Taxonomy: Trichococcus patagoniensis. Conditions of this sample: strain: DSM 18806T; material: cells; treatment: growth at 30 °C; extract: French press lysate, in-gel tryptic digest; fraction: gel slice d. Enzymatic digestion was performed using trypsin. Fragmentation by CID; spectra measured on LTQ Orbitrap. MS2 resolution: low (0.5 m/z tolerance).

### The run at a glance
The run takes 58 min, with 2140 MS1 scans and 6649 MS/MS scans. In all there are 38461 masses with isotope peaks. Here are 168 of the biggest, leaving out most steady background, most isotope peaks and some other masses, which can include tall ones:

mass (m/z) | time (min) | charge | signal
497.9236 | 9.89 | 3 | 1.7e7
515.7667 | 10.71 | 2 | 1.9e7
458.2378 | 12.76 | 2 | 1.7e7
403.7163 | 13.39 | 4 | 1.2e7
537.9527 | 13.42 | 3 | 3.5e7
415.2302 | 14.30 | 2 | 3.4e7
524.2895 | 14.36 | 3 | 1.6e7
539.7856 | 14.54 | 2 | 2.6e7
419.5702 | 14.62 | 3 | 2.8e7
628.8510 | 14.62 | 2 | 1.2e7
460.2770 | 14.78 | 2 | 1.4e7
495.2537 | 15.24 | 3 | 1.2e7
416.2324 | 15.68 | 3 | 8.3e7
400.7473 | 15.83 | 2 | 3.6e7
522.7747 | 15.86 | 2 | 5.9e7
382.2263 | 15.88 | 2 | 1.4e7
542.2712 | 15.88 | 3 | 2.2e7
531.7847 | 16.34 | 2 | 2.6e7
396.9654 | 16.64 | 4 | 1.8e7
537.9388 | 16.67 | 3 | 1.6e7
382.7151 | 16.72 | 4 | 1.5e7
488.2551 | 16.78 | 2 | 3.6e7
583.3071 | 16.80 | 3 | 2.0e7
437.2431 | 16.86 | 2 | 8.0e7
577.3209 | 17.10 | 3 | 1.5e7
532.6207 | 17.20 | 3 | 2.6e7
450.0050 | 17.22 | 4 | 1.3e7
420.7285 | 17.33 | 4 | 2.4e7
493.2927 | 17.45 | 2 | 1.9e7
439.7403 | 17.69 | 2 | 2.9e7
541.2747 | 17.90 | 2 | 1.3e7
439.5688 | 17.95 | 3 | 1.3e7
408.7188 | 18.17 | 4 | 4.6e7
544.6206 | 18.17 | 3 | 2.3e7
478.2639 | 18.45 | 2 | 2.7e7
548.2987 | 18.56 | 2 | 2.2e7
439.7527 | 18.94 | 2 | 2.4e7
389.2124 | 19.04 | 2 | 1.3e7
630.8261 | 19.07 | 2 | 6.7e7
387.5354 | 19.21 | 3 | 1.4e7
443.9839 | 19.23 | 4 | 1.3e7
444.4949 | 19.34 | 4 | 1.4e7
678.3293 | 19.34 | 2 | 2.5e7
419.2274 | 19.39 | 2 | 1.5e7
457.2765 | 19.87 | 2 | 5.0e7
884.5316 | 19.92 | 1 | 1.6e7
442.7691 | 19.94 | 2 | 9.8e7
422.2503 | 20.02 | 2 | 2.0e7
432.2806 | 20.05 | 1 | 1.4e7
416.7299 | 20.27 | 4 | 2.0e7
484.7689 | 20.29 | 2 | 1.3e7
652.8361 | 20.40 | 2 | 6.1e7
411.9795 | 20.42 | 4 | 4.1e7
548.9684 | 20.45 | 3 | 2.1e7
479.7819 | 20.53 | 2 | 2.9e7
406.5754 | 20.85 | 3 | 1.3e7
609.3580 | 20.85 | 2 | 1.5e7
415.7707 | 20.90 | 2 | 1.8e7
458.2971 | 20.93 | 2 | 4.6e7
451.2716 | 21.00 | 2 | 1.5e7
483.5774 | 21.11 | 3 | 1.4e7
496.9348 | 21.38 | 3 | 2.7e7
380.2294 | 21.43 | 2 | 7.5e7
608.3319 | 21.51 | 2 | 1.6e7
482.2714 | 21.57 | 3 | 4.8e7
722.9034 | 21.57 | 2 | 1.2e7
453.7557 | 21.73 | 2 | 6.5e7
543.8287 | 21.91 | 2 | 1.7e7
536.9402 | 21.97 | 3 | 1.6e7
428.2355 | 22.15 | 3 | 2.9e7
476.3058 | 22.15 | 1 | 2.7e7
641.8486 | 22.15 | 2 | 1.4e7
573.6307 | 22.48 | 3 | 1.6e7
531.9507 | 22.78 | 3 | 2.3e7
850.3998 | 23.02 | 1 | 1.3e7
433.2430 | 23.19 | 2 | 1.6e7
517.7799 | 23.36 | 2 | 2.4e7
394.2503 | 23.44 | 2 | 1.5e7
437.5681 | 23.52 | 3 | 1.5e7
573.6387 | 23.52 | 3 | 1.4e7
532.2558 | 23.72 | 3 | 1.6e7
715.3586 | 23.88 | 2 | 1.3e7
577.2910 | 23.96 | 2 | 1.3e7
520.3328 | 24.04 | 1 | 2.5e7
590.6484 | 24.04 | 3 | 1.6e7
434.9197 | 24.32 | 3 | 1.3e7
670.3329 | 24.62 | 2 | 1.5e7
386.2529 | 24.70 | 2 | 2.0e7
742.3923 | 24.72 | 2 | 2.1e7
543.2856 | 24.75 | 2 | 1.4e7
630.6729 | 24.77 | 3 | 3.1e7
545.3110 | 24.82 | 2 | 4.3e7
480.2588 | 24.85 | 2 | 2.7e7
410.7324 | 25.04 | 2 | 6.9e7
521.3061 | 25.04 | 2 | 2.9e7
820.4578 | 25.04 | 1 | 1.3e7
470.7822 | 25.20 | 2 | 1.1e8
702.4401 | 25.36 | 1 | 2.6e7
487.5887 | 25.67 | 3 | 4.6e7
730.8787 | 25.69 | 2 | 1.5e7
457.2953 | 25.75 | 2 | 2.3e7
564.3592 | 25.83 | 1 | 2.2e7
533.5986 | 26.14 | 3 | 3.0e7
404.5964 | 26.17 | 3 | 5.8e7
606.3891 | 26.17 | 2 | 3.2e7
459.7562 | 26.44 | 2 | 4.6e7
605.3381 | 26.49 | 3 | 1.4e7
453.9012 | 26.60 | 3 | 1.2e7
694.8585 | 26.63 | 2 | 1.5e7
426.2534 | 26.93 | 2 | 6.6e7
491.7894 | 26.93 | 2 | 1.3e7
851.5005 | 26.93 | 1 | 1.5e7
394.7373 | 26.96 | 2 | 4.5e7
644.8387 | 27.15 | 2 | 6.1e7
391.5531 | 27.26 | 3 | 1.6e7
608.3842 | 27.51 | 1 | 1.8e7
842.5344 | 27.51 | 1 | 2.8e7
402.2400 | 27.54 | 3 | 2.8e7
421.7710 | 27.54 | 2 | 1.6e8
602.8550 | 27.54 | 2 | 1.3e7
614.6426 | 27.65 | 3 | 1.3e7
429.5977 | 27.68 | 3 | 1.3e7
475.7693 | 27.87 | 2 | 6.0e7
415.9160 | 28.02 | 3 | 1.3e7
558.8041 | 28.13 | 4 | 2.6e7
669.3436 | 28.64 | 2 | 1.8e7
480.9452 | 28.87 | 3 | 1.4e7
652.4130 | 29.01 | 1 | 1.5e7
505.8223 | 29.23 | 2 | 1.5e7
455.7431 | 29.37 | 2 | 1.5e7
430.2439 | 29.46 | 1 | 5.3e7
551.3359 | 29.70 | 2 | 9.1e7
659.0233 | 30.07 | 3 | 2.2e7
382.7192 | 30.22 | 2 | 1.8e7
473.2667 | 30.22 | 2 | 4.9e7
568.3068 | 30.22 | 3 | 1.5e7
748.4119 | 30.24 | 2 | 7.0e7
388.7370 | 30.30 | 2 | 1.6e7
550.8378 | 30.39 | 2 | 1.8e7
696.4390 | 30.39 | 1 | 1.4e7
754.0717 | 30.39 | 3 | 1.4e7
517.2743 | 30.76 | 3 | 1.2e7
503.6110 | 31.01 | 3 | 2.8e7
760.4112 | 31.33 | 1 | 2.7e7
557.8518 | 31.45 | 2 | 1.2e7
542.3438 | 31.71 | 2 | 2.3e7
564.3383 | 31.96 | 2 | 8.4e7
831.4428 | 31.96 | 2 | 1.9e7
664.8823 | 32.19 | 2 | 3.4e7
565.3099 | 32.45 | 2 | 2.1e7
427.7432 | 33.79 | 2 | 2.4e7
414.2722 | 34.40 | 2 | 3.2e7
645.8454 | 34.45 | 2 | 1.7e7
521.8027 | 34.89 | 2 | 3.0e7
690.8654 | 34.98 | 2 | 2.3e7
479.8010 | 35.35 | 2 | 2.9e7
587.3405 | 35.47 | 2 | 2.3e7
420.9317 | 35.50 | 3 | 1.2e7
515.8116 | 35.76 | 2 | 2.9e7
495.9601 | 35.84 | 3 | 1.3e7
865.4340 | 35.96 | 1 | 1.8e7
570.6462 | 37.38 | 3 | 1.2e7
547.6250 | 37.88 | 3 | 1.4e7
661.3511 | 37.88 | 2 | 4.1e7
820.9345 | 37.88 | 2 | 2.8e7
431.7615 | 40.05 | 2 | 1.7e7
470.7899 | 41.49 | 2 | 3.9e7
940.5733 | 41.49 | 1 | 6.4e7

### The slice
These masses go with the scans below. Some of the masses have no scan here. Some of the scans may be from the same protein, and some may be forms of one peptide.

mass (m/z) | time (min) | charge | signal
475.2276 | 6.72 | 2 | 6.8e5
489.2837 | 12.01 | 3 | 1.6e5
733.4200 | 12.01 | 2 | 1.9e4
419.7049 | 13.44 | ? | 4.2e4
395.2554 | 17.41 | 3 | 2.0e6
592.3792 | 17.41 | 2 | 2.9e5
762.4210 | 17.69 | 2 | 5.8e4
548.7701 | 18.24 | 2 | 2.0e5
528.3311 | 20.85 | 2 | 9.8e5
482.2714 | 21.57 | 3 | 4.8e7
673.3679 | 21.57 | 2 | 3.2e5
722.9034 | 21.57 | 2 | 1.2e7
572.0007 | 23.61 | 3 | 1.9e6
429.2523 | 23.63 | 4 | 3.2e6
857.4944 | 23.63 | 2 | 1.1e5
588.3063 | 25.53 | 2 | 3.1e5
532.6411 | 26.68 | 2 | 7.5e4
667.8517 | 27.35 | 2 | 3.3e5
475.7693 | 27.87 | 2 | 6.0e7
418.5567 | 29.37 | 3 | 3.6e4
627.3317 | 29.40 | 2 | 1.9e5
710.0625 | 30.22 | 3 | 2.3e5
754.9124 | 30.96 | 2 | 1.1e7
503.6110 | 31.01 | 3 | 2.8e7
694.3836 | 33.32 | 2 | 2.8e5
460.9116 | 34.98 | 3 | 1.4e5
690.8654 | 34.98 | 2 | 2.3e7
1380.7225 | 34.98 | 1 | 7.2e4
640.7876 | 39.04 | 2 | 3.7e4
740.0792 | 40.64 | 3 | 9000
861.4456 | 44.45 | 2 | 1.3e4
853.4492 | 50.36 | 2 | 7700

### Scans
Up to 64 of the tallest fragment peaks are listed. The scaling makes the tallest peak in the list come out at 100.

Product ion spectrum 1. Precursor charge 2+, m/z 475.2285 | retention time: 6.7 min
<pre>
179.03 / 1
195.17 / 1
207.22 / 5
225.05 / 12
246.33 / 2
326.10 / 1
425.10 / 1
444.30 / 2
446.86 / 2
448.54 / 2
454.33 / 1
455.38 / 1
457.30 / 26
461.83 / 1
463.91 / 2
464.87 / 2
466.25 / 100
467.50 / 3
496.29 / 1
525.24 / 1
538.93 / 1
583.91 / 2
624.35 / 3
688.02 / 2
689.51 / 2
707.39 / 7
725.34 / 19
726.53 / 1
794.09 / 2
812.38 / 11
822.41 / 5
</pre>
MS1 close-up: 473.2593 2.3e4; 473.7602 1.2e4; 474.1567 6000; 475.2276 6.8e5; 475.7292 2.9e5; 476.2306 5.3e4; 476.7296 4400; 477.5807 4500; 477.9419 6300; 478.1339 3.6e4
Candidate: no confident match

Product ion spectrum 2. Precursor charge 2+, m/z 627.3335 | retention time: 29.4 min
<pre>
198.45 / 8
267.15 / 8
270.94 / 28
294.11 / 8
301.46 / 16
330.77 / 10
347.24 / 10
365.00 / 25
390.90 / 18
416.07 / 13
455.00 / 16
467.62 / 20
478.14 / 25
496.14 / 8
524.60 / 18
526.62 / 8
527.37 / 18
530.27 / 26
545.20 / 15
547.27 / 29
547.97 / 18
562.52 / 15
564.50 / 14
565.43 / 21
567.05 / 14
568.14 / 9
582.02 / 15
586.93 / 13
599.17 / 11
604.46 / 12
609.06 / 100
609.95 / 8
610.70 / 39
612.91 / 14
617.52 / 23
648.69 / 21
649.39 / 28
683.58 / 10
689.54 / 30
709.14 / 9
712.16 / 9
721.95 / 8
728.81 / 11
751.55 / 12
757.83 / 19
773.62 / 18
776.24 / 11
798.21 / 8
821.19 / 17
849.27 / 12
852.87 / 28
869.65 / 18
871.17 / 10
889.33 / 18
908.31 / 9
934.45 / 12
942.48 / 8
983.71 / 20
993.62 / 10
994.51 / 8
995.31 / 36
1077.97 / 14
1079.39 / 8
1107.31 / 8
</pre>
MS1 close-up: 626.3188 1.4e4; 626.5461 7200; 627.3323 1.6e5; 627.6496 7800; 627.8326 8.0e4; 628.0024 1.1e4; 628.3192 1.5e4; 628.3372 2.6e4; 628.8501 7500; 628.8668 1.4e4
Candidate: AAQLASFSIAM(ox)K - 99%
Protein: site-specific DNA-methyltransferase (adenine-specific) (C8U37_11466, A0A2T5IHK9)
Assignments: 270.94 is b3, 294.11 is y2, 365.00 is y3, 455.00 is b5, 478.14 is y4, 547.27 is y5-H2O or y10-H2O^2, 712.16 is y6, 776.24 is b8, 889.33 is b9, 942.48 is b10-H2O, 1107.31 is b11

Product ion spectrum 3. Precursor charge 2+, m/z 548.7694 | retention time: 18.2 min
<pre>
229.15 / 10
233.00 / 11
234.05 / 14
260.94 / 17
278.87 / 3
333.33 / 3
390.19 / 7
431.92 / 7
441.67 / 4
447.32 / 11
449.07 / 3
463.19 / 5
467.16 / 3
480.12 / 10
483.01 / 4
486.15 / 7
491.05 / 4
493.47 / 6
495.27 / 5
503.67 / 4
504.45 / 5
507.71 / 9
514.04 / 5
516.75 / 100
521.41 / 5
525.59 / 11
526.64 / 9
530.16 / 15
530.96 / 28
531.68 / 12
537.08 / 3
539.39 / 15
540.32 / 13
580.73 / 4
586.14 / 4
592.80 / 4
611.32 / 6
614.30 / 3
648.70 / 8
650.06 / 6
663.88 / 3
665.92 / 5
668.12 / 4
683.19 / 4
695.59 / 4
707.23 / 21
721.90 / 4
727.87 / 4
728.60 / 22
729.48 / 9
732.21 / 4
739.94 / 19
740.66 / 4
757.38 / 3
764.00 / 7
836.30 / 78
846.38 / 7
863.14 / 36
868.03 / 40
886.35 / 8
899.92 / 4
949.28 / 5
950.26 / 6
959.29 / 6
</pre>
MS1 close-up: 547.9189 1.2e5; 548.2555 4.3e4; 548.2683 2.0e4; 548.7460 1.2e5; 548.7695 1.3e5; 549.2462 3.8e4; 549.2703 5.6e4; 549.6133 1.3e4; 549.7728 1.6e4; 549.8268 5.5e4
Candidate: M(ox)IEM(ox)LNVSK - 99%
Protein: Cell division ATP-binding protein FtsE (ftsE, A0A2T5IMJ0)
Assignments: 233.00 is a2, 234.05 is y2, 260.94 is b2, 390.19 is b3, 447.32 is y4, 537.08 is b4, 650.06 is b5, 707.23 is y6, 836.30 is y7, 846.38 is b7-NH3, 863.14 is b7, 949.28 is y8, 950.26 is b8

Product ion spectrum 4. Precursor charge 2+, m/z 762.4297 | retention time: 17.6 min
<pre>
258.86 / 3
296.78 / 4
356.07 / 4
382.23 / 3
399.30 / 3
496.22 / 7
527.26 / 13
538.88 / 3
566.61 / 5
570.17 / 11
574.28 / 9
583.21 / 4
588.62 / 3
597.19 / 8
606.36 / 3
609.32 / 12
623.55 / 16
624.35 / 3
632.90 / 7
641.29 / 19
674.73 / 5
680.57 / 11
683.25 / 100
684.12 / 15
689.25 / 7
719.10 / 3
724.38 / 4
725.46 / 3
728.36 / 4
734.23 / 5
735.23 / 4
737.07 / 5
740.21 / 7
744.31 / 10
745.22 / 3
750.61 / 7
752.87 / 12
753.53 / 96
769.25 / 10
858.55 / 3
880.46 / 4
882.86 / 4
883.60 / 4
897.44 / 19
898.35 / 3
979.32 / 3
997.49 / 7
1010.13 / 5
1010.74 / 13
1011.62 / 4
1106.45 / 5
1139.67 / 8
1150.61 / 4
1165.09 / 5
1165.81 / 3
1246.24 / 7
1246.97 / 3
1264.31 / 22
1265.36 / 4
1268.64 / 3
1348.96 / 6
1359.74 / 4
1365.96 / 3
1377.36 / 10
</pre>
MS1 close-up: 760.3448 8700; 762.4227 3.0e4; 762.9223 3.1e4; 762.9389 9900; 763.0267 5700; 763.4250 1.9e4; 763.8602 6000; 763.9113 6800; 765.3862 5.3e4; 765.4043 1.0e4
Candidate: GTPEEIQKNPAVIK - 99%
Protein: Amino acid/amide ABC transporter ATP-binding protein 1 (HAAT family) (C8U37_106106, A0A2T5IMC4)
Assignments: 496.22 is b5-H2O, 527.26 is y5, 570.17 is y10^2, 574.28 is b11-H2O^2, 609.32 is b6-H2O, 641.29 is y6, 683.25 is y12^2, 753.53 is parent-H2O^2, 769.25 is y7, 880.46 is y8-NH3, 897.44 is y8, 898.35 is y8 iso1, 979.32 is b9-H2O, 997.49 is b9, 1010.74 is y9, 1011.62 is y9 iso1, 1139.67 is y10, 1264.31 is b12, 1265.36 is b12 iso1, 1268.64 is y11, 1359.74 is b13-H2O, 1377.36 is b13

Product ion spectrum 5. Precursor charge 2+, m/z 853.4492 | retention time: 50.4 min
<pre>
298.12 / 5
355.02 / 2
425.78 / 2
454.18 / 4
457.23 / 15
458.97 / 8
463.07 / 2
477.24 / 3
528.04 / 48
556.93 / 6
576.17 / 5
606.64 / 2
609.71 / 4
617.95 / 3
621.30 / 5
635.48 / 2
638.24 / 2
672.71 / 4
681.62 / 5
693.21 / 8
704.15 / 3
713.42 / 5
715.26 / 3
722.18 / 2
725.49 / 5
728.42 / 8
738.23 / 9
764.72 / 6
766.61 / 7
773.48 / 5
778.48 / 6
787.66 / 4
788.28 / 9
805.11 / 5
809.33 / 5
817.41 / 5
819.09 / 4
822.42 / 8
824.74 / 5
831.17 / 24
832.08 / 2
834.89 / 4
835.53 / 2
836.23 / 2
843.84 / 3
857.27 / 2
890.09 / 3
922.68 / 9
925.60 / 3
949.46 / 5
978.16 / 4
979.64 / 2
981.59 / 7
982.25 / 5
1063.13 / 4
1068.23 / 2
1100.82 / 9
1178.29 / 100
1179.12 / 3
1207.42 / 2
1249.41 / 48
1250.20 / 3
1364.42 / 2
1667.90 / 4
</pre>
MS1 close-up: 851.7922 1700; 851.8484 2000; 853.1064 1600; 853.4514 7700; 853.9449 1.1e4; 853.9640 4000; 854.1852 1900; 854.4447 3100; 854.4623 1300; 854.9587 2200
Candidate: DNNYMKIVSLAPEVL - 99%
Protein: Large ribosomal subunit protein uL14 (rplN, A0A2T5IP84)
Assignments: 457.23 is y4, 528.04 is y5, 638.24 is b5, 728.42 is y7, 738.23 is a6, 788.28 is b14^2, 809.33 is y8-H2O, 1178.29 is b10, 1179.12 is b10 iso1, 1249.41 is b11

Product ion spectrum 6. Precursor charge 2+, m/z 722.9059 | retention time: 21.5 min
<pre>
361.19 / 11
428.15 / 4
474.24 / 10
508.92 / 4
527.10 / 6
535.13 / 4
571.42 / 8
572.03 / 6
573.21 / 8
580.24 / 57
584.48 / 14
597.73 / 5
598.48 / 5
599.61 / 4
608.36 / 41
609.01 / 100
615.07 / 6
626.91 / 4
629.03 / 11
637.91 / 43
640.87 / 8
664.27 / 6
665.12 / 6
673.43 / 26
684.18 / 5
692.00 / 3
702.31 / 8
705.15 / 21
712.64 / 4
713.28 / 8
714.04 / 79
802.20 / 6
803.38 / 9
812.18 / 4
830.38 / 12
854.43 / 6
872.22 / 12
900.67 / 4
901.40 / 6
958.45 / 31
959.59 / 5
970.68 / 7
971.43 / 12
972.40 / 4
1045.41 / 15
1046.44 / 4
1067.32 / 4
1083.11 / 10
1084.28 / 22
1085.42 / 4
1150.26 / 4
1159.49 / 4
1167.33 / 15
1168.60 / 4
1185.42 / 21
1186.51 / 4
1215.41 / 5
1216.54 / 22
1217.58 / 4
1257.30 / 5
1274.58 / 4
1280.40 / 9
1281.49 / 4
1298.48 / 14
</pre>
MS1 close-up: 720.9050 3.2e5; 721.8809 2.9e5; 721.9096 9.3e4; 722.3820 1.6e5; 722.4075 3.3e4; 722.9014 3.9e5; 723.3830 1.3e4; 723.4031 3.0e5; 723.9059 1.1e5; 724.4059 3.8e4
Candidate: VADNSGAKEVLTIK - 99%
Protein: Large ribosomal subunit protein uL14 (rplN, A0A2T5IP84)
Assignments: 361.19 is y3, 474.24 is y4, 527.10 is b6-NH3, 571.42 is y11-H2O^2, 573.21 is y5, 580.24 is y11^2, 615.07 is b7, 637.91 is y12^2, 673.43 is y13^2, 684.18 is y6-H2O, 702.31 is y6, 714.04 is parent-H2O^2, 830.38 is y7, 872.22 is b9, 901.40 is y8, 958.45 is y9, 959.59 is y9 iso1, 971.43 is b10, 972.40 is b10 iso1, 1045.41 is y10, 1046.44 is y10 iso1, 1067.32 is b11-NH3, 1084.28 is b11, 1085.42 is b11 iso1, 1159.49 is y11, 1167.33 is b12-H2O, 1185.42 is b12, 1186.51 is b12 iso1, 1274.58 is y12, 1280.40 is b13-H2O, 1298.48 is b13

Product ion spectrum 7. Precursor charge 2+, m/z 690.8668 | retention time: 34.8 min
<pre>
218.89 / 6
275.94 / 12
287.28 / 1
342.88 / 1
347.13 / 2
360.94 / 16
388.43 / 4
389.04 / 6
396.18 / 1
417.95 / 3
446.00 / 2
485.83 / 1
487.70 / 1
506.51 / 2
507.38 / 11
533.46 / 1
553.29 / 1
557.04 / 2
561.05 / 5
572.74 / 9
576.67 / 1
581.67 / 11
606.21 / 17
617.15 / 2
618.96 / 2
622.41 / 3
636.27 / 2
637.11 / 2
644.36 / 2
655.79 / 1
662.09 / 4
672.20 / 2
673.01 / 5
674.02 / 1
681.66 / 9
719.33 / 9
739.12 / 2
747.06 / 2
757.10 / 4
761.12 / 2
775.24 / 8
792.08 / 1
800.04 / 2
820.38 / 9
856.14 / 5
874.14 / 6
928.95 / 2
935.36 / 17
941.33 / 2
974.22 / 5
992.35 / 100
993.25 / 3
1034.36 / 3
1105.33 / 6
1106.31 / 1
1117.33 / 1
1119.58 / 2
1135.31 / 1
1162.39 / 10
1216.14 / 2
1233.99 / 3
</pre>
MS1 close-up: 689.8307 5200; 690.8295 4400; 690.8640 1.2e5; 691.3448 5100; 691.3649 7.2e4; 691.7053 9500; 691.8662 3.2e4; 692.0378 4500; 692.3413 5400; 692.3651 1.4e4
Candidate: FAGIGDTIVC(cam)TVK - 99%
Protein: Large ribosomal subunit protein uL14 (rplN, A0A2T5IP84)
Assignments: 218.89 is b2, 275.94 is b3, 347.13 is y3, 360.94 is a4, 389.04 is b4, 417.95 is a5, 446.00 is b5, 507.38 is y4, 561.05 is b6, 572.74 is y11-H2O^2, 581.67 is y11^2, 606.21 is y5, 617.15 is y12^2, 662.09 is b7, 681.66 is parent-H2O^2, 719.33 is y6, 757.10 is b8-H2O, 775.24 is b8, 820.38 is y7, 856.14 is b9-H2O, 874.14 is b9, 935.36 is y8, 974.22 is y9-H2O, 992.35 is y9, 993.25 is y9 iso1, 1034.36 is b10, 1105.33 is y10, 1106.31 is y10 iso1, 1162.39 is y11

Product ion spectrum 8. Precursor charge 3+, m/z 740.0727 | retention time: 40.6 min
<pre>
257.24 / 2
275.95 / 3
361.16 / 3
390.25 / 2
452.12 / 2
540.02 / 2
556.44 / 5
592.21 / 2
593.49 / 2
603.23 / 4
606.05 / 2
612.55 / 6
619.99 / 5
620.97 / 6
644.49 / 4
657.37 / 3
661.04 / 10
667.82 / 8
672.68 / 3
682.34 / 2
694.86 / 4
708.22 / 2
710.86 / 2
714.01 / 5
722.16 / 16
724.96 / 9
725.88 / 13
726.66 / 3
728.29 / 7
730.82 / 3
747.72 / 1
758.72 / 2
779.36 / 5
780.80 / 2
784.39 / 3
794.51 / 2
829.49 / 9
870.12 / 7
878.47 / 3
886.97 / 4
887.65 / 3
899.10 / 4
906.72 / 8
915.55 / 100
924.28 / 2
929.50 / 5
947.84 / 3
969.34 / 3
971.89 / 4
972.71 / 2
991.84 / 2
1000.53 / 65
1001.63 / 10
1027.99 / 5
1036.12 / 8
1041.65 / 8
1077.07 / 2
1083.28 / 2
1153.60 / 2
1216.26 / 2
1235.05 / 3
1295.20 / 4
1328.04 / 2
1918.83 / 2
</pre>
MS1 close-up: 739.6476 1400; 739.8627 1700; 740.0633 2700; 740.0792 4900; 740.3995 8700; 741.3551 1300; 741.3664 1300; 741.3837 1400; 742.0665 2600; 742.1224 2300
Against scan 7, the neutral mass is about 837.48 Da heavier. Shared peaks include that scan's b3. Moved by the same mass, divided by the ion's charge: that scan's y11^2 to 1000.53 (y20^2 here), y12^2 to 1036.12 (y21^2 here).
Candidate: FAGIGDTIVC(cam)TVKQATPGGVVK - 99%
Protein: Large ribosomal subunit protein uL14 (rplN, A0A2T5IP84)
Assignments: 275.95 is b3, 556.44 is y6, 657.37 is y7, 722.16 is y14^2, 728.29 is y8, 829.49 is y16^2, 886.97 is y17^2, 915.55 is y18^2, 971.89 is y19^2, 1000.53 is y20^2, 1036.12 is y21^2

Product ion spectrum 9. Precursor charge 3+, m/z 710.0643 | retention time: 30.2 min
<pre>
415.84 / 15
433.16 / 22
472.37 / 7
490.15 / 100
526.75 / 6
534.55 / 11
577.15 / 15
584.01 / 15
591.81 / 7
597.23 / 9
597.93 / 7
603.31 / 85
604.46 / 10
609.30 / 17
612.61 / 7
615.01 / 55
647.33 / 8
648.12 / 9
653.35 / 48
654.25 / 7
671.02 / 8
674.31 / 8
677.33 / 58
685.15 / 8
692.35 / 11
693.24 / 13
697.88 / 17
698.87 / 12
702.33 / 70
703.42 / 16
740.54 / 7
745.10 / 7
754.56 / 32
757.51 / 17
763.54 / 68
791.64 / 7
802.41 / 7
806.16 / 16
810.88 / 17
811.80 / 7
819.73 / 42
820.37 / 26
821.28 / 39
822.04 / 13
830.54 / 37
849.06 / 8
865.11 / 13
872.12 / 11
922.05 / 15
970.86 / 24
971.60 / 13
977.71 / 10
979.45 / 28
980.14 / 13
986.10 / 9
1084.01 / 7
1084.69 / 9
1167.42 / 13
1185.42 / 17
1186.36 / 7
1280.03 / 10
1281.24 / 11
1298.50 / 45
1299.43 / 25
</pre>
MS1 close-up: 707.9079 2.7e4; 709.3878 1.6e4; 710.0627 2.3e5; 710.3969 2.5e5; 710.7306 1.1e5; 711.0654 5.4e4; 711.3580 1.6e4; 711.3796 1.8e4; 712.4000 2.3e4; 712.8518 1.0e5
Relative to scan 6, this peptide measures about 683.37 Da heavier. The peaks in common include that scan's b10, b11, b12 and b13. Moved by the same mass, divided by the ion's charge: that scan's y11^2 to 922.05 (y18^2 here), y12^2 to 979.45 (y19^2 here).
Candidate: VADNSGAKEVLTIKVLGGSNR - 99%
Protein: Large ribosomal subunit protein uL14 (rplN, A0A2T5IP84)
Assignments: 415.84 is y8^2, 433.16 is y4, 490.15 is y5, 577.15 is y17^3, 597.23 is b7-H2O, 603.31 is y6, 604.46 is y6 iso1, 615.01 is b7 or y18^3, 653.35 is y19^3, 677.33 is y20^3, 693.24 is y13^2, 702.33 is y7, 703.42 is y7 iso1, 754.56 is b15-H2O^2, 757.51 is y14^2, 763.54 is b15^2, 810.88 is b16-H2O^2, 819.73 is b16^2, 821.28 is y16^2, 830.54 is y8, 865.11 is y17^2, 922.05 is y18^2, 971.60 is b10, 977.71 is b20^2, 979.45 is y19^2, 1084.69 is b11, 1185.42 is b12, 1186.36 is b12 iso1, 1298.50 is b13, 1299.43 is b13 iso1

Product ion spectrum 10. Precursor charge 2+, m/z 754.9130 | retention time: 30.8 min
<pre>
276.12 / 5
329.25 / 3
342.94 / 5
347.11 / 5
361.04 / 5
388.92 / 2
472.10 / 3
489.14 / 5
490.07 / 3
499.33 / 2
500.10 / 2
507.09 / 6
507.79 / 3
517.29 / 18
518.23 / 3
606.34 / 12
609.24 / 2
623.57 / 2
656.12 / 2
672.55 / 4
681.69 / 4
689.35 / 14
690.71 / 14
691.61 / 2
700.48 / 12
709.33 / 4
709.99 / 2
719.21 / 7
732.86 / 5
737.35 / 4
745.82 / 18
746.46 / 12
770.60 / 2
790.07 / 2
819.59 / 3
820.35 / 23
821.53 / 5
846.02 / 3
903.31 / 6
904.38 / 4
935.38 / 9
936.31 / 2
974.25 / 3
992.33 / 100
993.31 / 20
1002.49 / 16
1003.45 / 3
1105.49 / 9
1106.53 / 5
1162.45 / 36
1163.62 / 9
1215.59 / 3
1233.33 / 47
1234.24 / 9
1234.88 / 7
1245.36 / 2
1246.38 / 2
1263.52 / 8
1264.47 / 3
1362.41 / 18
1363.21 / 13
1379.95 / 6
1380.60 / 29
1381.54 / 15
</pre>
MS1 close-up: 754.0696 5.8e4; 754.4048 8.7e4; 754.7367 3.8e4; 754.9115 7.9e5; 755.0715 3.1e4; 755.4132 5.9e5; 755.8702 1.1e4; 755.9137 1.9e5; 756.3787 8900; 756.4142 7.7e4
Against scan 7, this peptide measures about 128.09 Da heavier. Shared peaks include that scan's y4, y5, y6, y7, y8, y9 and y10. Shifted by that mass: that scan's b4 to 517.29 (b5 here), b6 to 689.35 (b7 here), b8 to 903.31 (b9 here), b9 to 1002.49 (b10 here).
Candidate: KFAGIGDTIVC(cam)TVK - 99%
Protein: Large ribosomal subunit protein uL14 (rplN, A0A2T5IP84)
Assignments: 276.12 is b2, 499.33 is b5-H2O, 507.09 is y4, 517.29 is b5, 518.23 is b5 iso1, 606.34 is y5, 689.35 is b7, 690.71 is y13^2, 719.21 is y6, 745.82 is parent-H2O^2, 820.35 is y7, 821.53 is y7 iso1, 903.31 is b9, 904.38 is b9 iso1, 935.38 is y8, 936.31 is y8 iso1, 992.33 is y9, 993.31 is y9 iso1, 1002.49 is b10, 1003.45 is b10 iso1, 1105.49 is y10, 1106.53 is y10 iso1, 1162.45 is y11 or b11, 1215.59 is y12-H2O, 1233.33 is y12, 1234.24 is y12 iso1, 1246.38 is b12-NH3, 1263.52 is b12, 1264.47 is b12 iso1, 1362.41 is b13, 1363.21 is b13 iso1, 1380.60 is y13, 1381.54 is y13 iso1

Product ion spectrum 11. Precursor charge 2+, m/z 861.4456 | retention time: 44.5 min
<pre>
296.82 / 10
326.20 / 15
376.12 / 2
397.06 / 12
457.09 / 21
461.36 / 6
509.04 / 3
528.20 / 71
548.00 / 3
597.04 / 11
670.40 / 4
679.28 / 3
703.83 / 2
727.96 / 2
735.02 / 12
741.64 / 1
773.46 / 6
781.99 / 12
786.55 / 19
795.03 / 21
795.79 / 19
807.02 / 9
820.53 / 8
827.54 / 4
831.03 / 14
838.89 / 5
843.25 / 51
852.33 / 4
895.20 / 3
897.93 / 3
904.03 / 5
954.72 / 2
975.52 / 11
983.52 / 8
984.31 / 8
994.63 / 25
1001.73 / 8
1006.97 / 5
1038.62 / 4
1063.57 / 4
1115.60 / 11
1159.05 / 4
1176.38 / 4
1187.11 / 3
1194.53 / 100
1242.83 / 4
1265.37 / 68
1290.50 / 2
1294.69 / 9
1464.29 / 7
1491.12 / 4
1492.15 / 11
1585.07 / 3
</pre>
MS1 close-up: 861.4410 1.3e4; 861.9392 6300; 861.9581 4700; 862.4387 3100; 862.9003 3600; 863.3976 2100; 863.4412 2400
Against scan 5, the neutral mass is about 15.99 Da heavier. Recurring here: scan 5's y4 and y5. Moved by the same mass: that scan's b10 to 1194.53, b11 to 1265.37.
Candidate: DNNYM(ox)KIVSLAPEVL - 99%
Protein: Large ribosomal subunit protein uL14 (rplN, A0A2T5IP84)
Assignments: 326.20 is b3-H2O, 457.09 is y4, 528.20 is y5, 781.99 is b6, 795.03 is y14-H2O^2, 827.54 is y8, 852.33 is parent-H2O^2, 895.20 is b7, 994.63 is b8, 1063.57 is b9-H2O, 1176.38 is b10-H2O, 1194.53 is b10, 1265.37 is b11

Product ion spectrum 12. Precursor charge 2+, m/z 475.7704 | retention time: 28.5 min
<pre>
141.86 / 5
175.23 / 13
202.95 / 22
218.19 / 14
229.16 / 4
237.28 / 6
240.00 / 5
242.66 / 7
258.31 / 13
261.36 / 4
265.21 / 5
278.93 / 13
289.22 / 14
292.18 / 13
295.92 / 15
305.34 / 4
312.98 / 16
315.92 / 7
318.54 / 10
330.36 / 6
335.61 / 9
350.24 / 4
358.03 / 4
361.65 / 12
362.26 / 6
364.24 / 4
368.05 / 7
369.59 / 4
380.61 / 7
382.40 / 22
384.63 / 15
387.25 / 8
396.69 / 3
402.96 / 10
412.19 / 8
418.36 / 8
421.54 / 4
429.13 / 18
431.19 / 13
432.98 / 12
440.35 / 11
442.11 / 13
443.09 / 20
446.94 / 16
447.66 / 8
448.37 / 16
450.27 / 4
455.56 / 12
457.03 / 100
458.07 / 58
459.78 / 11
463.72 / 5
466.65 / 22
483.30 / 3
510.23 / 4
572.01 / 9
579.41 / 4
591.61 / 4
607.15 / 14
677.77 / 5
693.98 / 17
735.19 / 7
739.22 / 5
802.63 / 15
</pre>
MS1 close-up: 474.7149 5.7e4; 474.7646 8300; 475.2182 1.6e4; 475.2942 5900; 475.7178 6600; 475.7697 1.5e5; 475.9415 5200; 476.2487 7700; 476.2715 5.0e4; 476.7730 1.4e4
Candidate: unidentified

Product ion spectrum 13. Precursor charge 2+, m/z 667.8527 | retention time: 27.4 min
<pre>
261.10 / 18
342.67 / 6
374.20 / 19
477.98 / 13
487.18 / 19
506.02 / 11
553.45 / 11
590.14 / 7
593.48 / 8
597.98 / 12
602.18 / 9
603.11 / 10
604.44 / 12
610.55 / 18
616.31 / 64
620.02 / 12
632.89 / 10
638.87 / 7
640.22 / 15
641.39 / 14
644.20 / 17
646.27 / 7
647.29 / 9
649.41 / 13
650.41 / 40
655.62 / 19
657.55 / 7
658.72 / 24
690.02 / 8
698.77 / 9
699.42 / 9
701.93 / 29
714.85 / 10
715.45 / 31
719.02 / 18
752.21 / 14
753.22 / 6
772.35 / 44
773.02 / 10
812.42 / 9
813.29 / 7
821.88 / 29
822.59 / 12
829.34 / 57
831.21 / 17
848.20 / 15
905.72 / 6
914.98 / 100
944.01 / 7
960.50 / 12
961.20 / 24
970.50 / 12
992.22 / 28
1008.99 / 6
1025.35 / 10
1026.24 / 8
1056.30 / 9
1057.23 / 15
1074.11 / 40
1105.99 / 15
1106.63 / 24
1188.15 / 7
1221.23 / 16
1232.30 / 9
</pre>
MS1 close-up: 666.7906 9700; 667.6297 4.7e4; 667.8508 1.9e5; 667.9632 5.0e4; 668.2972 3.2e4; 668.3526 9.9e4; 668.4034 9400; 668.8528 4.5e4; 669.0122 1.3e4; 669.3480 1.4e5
Candidate: IDNYNVELINK - 99%
Protein: site-specific DNA-methyltransferase (adenine-specific) (C8U37_11466, A0A2T5IHK9)
Assignments: 261.10 is y2, 374.20 is y3, 477.98 is a4, 487.18 is y4, 506.02 is b4, 603.11 is b5-NH3, 616.31 is y5, 620.02 is b5, 658.72 is parent-H2O^2, 715.45 is y6, 719.02 is b6, 829.34 is y7, 831.21 is b7-NH3, 848.20 is b7, 961.20 is b8, 992.22 is y8, 1056.30 is b9-H2O, 1106.63 is y9, 1221.23 is y10

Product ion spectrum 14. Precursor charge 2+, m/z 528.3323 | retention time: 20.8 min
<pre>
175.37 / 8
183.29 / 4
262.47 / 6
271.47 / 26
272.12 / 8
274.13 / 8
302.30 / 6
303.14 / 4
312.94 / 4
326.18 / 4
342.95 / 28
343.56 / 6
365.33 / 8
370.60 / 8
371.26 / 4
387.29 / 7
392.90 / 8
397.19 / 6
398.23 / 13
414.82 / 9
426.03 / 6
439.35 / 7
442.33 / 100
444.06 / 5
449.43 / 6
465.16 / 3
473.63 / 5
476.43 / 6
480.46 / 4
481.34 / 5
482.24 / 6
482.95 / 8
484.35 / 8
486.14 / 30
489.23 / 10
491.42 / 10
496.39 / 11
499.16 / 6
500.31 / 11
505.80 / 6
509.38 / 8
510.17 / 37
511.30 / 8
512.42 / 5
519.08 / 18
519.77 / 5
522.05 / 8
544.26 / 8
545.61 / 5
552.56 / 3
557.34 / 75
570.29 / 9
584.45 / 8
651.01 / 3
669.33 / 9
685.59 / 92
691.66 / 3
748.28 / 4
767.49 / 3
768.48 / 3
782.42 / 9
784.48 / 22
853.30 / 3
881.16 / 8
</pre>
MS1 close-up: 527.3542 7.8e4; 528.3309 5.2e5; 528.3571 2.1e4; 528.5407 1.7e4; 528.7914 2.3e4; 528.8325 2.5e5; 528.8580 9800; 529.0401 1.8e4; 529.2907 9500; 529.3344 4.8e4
Candidate: GDVVKAVIVR - 99%
Protein: Large ribosomal subunit protein uL14 (rplN, A0A2T5IP84)
Assignments: 272.12 is b3, 274.13 is y2, 371.26 is b4, 387.29 is y3, 442.33 is y8^2, 482.24 is b5-NH3, 486.14 is y4, 499.16 is b5, 500.31 is y9^2, 519.08 is parent-H2O^2, 557.34 is y5, 570.29 is b6, 669.33 is b7, 685.59 is y6, 767.49 is y7-NH3, 782.42 is b8, 784.48 is y7

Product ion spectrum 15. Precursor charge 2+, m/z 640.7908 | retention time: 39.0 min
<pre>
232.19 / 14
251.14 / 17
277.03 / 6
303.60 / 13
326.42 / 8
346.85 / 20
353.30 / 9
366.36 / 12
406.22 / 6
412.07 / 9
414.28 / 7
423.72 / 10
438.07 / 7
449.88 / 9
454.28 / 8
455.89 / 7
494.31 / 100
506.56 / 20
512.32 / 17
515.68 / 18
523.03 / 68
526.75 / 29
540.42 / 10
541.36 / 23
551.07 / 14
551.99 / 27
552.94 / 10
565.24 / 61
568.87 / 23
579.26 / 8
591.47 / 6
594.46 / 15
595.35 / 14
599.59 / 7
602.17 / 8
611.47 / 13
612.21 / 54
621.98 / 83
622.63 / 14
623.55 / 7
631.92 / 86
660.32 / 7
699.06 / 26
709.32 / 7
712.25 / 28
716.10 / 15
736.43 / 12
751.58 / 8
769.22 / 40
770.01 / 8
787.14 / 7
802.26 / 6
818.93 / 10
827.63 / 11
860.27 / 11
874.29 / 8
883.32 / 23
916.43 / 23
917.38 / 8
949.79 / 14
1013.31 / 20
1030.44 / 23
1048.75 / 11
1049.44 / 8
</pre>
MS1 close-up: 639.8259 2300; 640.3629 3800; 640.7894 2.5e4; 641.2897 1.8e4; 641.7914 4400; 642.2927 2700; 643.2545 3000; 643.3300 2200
Candidate: YSFNGFAFDGR - 99%
Protein: site-specific DNA-methyltransferase (adenine-specific) (C8U37_11466, A0A2T5IHK9)
Assignments: 232.19 is y2, 251.14 is b2, 346.85 is y3, 494.31 is y4, 512.32 is b4, 515.68 is y9^2, 551.07 is b5-H2O, 565.24 is y5, 631.92 is parent-H2O^2, 712.25 is y6, 716.10 is b6, 769.22 is y7, 787.14 is b7, 883.32 is y8, 916.43 is b8-H2O, 1030.44 is y9, 1049.44 is b9

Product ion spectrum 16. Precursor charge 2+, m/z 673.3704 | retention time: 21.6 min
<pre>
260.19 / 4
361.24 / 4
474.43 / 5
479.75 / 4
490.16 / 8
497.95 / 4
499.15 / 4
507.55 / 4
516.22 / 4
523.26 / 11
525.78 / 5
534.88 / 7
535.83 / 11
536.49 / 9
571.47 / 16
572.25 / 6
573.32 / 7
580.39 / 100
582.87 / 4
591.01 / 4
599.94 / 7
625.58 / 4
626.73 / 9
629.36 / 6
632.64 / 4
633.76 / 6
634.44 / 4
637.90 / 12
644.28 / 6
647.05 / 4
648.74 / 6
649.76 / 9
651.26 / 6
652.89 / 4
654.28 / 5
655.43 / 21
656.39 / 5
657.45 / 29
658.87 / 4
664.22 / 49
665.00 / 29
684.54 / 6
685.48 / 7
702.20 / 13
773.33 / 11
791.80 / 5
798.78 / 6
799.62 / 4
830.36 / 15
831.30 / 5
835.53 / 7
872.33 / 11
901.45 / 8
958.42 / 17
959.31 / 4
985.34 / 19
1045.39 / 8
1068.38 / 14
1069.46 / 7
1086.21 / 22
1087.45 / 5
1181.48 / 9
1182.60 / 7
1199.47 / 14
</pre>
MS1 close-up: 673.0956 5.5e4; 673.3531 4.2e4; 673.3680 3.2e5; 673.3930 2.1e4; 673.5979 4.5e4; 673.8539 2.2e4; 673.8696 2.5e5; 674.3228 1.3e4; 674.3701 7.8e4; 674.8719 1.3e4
Compared with scan 6, the neutral mass is about 99.07 Da lighter. The two peak together, so the shorter may have broken off the longer in the ion source. Recurring here: scan 6's y5, y6, y7, y8, y9, y10, y11^2 and y12^2. Moved by the same mass: that scan's b9 to 773.33 (b8 here), b10 to 872.33 (b9 here), b11 to 985.34 (b10 here), b13 to 1199.47 (b12 here).
Candidate: ADNSGAKEVLTIK - 99%
Protein: Large ribosomal subunit protein uL14 (rplN, A0A2T5IP84)
Assignments: 260.19 is y2, 361.24 is y3, 479.75 is y9^2, 497.95 is b6-H2O, 523.26 is y10^2, 573.32 is y5, 580.39 is y11^2, 637.90 is y12^2, 644.28 is b7, 664.22 is parent-H2O^2, 702.20 is y6, 773.33 is b8, 830.36 is y7, 831.30 is y7 iso1, 872.33 is b9, 901.45 is y8, 958.42 is y9, 959.31 is y9 iso1, 985.34 is b10, 1045.39 is y10, 1068.38 is b11-H2O, 1181.48 is b12-H2O, 1199.47 is b12

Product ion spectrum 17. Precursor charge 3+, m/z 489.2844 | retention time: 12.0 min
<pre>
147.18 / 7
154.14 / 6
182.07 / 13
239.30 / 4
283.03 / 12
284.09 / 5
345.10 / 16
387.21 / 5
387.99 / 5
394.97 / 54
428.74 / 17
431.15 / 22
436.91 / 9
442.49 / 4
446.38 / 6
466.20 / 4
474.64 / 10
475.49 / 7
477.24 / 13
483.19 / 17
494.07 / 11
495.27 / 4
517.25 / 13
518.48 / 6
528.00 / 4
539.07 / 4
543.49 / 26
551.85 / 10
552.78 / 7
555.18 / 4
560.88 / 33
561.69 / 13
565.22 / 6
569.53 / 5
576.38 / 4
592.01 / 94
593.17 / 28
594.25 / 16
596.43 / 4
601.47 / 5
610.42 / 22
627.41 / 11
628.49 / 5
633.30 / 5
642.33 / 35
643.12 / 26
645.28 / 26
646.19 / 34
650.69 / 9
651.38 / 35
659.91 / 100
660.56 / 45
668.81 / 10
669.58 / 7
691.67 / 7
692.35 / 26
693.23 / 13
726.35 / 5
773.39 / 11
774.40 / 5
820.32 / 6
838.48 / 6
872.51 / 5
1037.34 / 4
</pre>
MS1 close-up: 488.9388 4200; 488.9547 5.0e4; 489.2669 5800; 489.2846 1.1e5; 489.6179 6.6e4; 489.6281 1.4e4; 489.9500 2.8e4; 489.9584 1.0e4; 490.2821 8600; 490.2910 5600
Candidate: (pyro)-QATPGGVVKKGDVVK - 99%
Protein: Large ribosomal subunit protein uL14 (rplN, A0A2T5IP84)
Assignments: 345.10 is y3, 387.21 is y7^2, 394.97 is y12^3, 436.91 is y8^2, 466.20 is b10-H2O^2, 477.24 is y9-H2O^2 or b6-H2O, 483.19 is parent-H2O^3, 517.25 is y5, 543.49 is y11^2, 560.88 is b12^2, 592.01 is y12^2, 633.30 is y13-H2O^2, 642.33 is y13^2, 645.28 is y6, 651.38 is b14-H2O^2, 660.56 is b14^2, 668.81 is y14-H2O^2, 773.39 is y7, 774.40 is y7 iso1, 872.51 is y8

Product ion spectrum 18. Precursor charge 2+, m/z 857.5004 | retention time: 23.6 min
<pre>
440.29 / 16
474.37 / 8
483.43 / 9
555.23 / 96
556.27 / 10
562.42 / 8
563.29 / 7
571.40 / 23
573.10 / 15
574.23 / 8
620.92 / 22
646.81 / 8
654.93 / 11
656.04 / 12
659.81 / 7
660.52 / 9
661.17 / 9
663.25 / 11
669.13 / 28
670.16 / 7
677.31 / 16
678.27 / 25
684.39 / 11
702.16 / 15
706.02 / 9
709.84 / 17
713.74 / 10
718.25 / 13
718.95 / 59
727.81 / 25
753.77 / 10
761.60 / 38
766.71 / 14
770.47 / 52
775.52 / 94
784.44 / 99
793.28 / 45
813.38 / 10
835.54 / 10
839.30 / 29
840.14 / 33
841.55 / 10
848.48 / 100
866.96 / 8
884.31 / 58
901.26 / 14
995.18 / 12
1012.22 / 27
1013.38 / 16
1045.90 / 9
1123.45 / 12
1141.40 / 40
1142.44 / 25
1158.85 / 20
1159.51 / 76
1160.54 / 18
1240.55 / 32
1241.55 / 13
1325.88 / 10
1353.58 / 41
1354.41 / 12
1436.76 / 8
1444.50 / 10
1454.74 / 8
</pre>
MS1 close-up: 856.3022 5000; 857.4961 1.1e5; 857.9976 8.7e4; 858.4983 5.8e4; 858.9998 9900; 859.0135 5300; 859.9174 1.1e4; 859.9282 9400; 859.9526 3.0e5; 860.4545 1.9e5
Against scan 6, this peptide measures about 269.19 Da heavier. Recurring here: scan 6's y6 and y11. Shifted by that mass: that scan's b7 to 884.31 (b9 here), b9 to 1141.40 (b11 here), b10 to 1240.55 (b12 here), b11 to 1353.58 (b13 here), b12 to 1454.74 (b14 here).
Candidate: LRVADNSGAKEVLTIK - 99%
Protein: Large ribosomal subunit protein uL14 (rplN, A0A2T5IP84)
Assignments: 440.29 is b4, 555.23 is b5, 571.40 is b11^2 or y11-H2O^2, 669.13 is b6, 670.16 is b6 iso1, 702.16 is y6, 784.44 is b15^2, 813.38 is y7-NH3 or b8, 848.48 is parent-H2O^2, 884.31 is b9, 1123.45 is b11-H2O, 1141.40 is b11, 1142.44 is b11 iso1, 1159.51 is y11, 1160.54 is y11 iso1, 1240.55 is b12, 1241.55 is b12 iso1, 1353.58 is b13, 1354.41 is b13 iso1, 1436.76 is b14-H2O, 1454.74 is b14

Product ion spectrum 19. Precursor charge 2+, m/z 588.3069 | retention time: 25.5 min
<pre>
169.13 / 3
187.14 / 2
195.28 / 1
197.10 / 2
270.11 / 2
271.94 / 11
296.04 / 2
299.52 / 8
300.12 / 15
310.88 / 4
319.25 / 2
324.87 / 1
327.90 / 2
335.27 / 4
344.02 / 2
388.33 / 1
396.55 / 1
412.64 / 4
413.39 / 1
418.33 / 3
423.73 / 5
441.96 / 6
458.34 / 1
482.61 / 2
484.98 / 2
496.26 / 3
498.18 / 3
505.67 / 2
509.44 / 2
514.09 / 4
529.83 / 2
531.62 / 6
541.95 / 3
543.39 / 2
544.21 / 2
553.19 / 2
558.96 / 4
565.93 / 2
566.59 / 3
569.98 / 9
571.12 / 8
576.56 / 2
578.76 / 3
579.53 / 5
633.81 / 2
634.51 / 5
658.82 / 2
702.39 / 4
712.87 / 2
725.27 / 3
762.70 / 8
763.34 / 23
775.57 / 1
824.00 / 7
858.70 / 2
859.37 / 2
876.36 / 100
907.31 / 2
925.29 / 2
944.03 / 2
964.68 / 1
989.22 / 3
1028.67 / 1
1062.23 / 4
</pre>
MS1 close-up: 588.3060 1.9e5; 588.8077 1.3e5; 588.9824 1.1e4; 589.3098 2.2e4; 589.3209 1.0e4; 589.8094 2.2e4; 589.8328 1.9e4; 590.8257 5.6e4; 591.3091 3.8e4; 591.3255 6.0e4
Candidate: LWIENNATSK - 99%
Protein: site-specific DNA-methyltransferase (adenine-specific) (C8U37_11466, A0A2T5IHK9)
Assignments: 271.94 is a2, 300.12 is b2, 335.27 is y3, 763.34 is y7, 859.37 is y8-NH3, 876.36 is y8, 925.29 is b8-NH3

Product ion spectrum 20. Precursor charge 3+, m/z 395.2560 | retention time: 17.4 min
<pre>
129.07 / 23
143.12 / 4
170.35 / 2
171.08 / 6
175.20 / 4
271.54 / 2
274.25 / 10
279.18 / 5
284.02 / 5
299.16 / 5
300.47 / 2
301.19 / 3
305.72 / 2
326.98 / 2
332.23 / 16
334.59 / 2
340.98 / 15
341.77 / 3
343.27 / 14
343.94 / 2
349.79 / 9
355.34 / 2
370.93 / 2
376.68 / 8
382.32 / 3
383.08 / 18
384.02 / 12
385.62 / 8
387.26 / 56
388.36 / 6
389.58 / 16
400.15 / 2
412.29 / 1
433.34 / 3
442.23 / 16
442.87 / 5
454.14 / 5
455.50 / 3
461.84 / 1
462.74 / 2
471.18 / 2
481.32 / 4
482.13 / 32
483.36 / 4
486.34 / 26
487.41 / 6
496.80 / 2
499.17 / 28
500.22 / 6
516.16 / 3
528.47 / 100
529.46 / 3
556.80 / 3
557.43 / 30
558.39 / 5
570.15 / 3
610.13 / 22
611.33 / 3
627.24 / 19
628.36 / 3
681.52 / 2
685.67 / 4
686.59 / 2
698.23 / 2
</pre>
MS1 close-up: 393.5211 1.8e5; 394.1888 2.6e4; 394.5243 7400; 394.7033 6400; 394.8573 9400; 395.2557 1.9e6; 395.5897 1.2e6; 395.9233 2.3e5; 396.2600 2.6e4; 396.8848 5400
Compared with scan 14, this peptide measures about 128.10 Da heavier. Recurring here: scan 14's y2, y3, y4, y5 and y8^2. Moved by the same mass: scan 14's b4 to 499.17 (b5 here), b5 to 627.24 (b6 here).
Candidate: KGDVVKAVIVR - 99%
Protein: Large ribosomal subunit protein uL14 (rplN, A0A2T5IP84)
Assignments: 175.20 is y1, 274.25 is y2, 279.18 is y5^2, 301.19 is b3, 340.98 is b7-H2O^2, 343.27 is y6^2, 349.79 is b7^2, 383.08 is b4-NH3, 387.26 is y3, 388.36 is y3 iso1, 389.58 is parent-H2O^3, 442.23 is y8^2, 486.34 is y4, 487.41 is y4 iso1, 499.17 is b5, 500.22 is b5 iso1, 528.47 is y10^2, 557.43 is y5, 558.39 is y5 iso1, 627.24 is b6, 628.36 is b6 iso1

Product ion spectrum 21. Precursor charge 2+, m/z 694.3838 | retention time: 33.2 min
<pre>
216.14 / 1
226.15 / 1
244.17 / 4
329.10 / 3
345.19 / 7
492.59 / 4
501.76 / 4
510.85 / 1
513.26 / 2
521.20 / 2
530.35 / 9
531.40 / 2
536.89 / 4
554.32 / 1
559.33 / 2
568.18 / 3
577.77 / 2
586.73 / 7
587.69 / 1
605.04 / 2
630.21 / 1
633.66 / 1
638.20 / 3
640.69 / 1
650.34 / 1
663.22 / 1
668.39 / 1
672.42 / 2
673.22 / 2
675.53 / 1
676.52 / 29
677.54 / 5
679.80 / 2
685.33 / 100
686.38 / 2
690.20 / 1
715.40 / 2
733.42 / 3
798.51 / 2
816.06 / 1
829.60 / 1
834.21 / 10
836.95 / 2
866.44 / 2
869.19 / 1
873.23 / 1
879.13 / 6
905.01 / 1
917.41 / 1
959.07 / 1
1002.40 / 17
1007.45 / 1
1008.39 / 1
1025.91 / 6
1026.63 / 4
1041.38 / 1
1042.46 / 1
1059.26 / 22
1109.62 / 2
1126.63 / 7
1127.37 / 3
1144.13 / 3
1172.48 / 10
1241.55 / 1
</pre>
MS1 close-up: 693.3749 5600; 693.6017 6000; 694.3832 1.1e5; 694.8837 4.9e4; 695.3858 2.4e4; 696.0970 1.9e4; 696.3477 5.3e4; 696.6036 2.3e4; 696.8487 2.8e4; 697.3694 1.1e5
Candidate: QSIGPATQLFTPK - 99%
Protein: site-specific DNA-methyltransferase (adenine-specific) (C8U37_11466, A0A2T5IHK9)
Assignments: 244.17 is y2, 329.10 is b3, 345.19 is y3, 501.76 is y9^2, 530.35 is y10^2, 577.77 is y11-H2O^2, 586.73 is y11^2, 638.20 is b7-NH3, 685.33 is parent-H2O^2, 733.42 is y6, 834.21 is y7, 1002.40 is y9, 1059.26 is y10, 1126.63 is b11-H2O, 1127.37 is b11-NH3, 1172.48 is y11

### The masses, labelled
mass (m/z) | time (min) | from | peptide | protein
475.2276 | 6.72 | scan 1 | unassigned | -
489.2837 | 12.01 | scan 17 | (pyro)-QATPGGVVKKGDVVK | rplN
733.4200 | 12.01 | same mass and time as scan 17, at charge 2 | (pyro)-QATPGGVVKKGDVVK | rplN
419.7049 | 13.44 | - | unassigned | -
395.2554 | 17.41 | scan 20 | KGDVVKAVIVR | rplN
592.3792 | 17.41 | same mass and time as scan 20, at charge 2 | KGDVVKAVIVR | rplN
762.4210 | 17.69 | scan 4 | GTPEEIQKNPAVIK | Amino acid/amide ABC transporter ATP-binding protein 1 (HAAT family) (A0A2T5IMC4)
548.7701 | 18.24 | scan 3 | M(ox)IEM(ox)LNVSK | ftsE
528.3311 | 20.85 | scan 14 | GDVVKAVIVR | rplN
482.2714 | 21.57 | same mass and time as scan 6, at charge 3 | VADNSGAKEVLTIK | rplN
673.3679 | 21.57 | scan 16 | ADNSGAKEVLTIK | rplN
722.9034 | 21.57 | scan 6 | VADNSGAKEVLTIK | rplN
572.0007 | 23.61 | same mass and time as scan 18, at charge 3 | LRVADNSGAKEVLTIK | rplN
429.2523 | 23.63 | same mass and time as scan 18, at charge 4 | LRVADNSGAKEVLTIK | rplN
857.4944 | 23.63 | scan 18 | LRVADNSGAKEVLTIK | rplN
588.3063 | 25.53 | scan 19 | LWIENNATSK | site-specific DNA-methyltransferase (adenine-specific) (A0A2T5IHK9)
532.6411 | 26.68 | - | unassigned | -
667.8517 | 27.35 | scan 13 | IDNYNVELINK | site-specific DNA-methyltransferase (adenine-specific) (A0A2T5IHK9)
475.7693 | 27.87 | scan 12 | unassigned | -
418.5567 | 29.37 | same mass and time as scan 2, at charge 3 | AAQLASFSIAM(ox)K | site-specific DNA-methyltransferase (adenine-specific) (A0A2T5IHK9)
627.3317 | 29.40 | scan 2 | AAQLASFSIAM(ox)K | site-specific DNA-methyltransferase (adenine-specific) (A0A2T5IHK9)
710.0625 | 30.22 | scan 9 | VADNSGAKEVLTIKVLGGSNR | rplN
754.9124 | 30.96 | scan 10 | KFAGIGDTIVC(cam)TVK | rplN
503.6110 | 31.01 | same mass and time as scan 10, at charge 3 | KFAGIGDTIVC(cam)TVK | rplN
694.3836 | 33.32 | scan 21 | QSIGPATQLFTPK | site-specific DNA-methyltransferase (adenine-specific) (A0A2T5IHK9)
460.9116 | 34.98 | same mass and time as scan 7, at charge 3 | FAGIGDTIVC(cam)TVK | rplN
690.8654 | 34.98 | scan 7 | FAGIGDTIVC(cam)TVK | rplN
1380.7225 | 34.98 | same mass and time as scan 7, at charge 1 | FAGIGDTIVC(cam)TVK | rplN
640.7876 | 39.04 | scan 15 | YSFNGFAFDGR | site-specific DNA-methyltransferase (adenine-specific) (A0A2T5IHK9)
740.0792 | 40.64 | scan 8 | FAGIGDTIVC(cam)TVKQATPGGVVK | rplN
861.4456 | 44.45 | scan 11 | DNNYM(ox)KIVSLAPEVL | rplN
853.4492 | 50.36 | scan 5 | DNNYMKIVSLAPEVL | rplN

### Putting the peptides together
- Scans 2, 13, 15, 19 and 21: 5 peptides of site-specific DNA-methyltransferase (adenine-specific) (C8U37_11466, A0A2T5IHK9). These scans cover residues 236-248, 262-271, 358-369, 765-775 and 823-833 of its 1176 residues.
- Scans 5, 6, 7, 8, 9, 10, 11, 14, 16, 17, 18 and 20: 11 peptides of Large ribosomal subunit protein uL14 (rplN, A0A2T5IP84). These scans cover residues 8-64 and 108-122 of its 122 residues.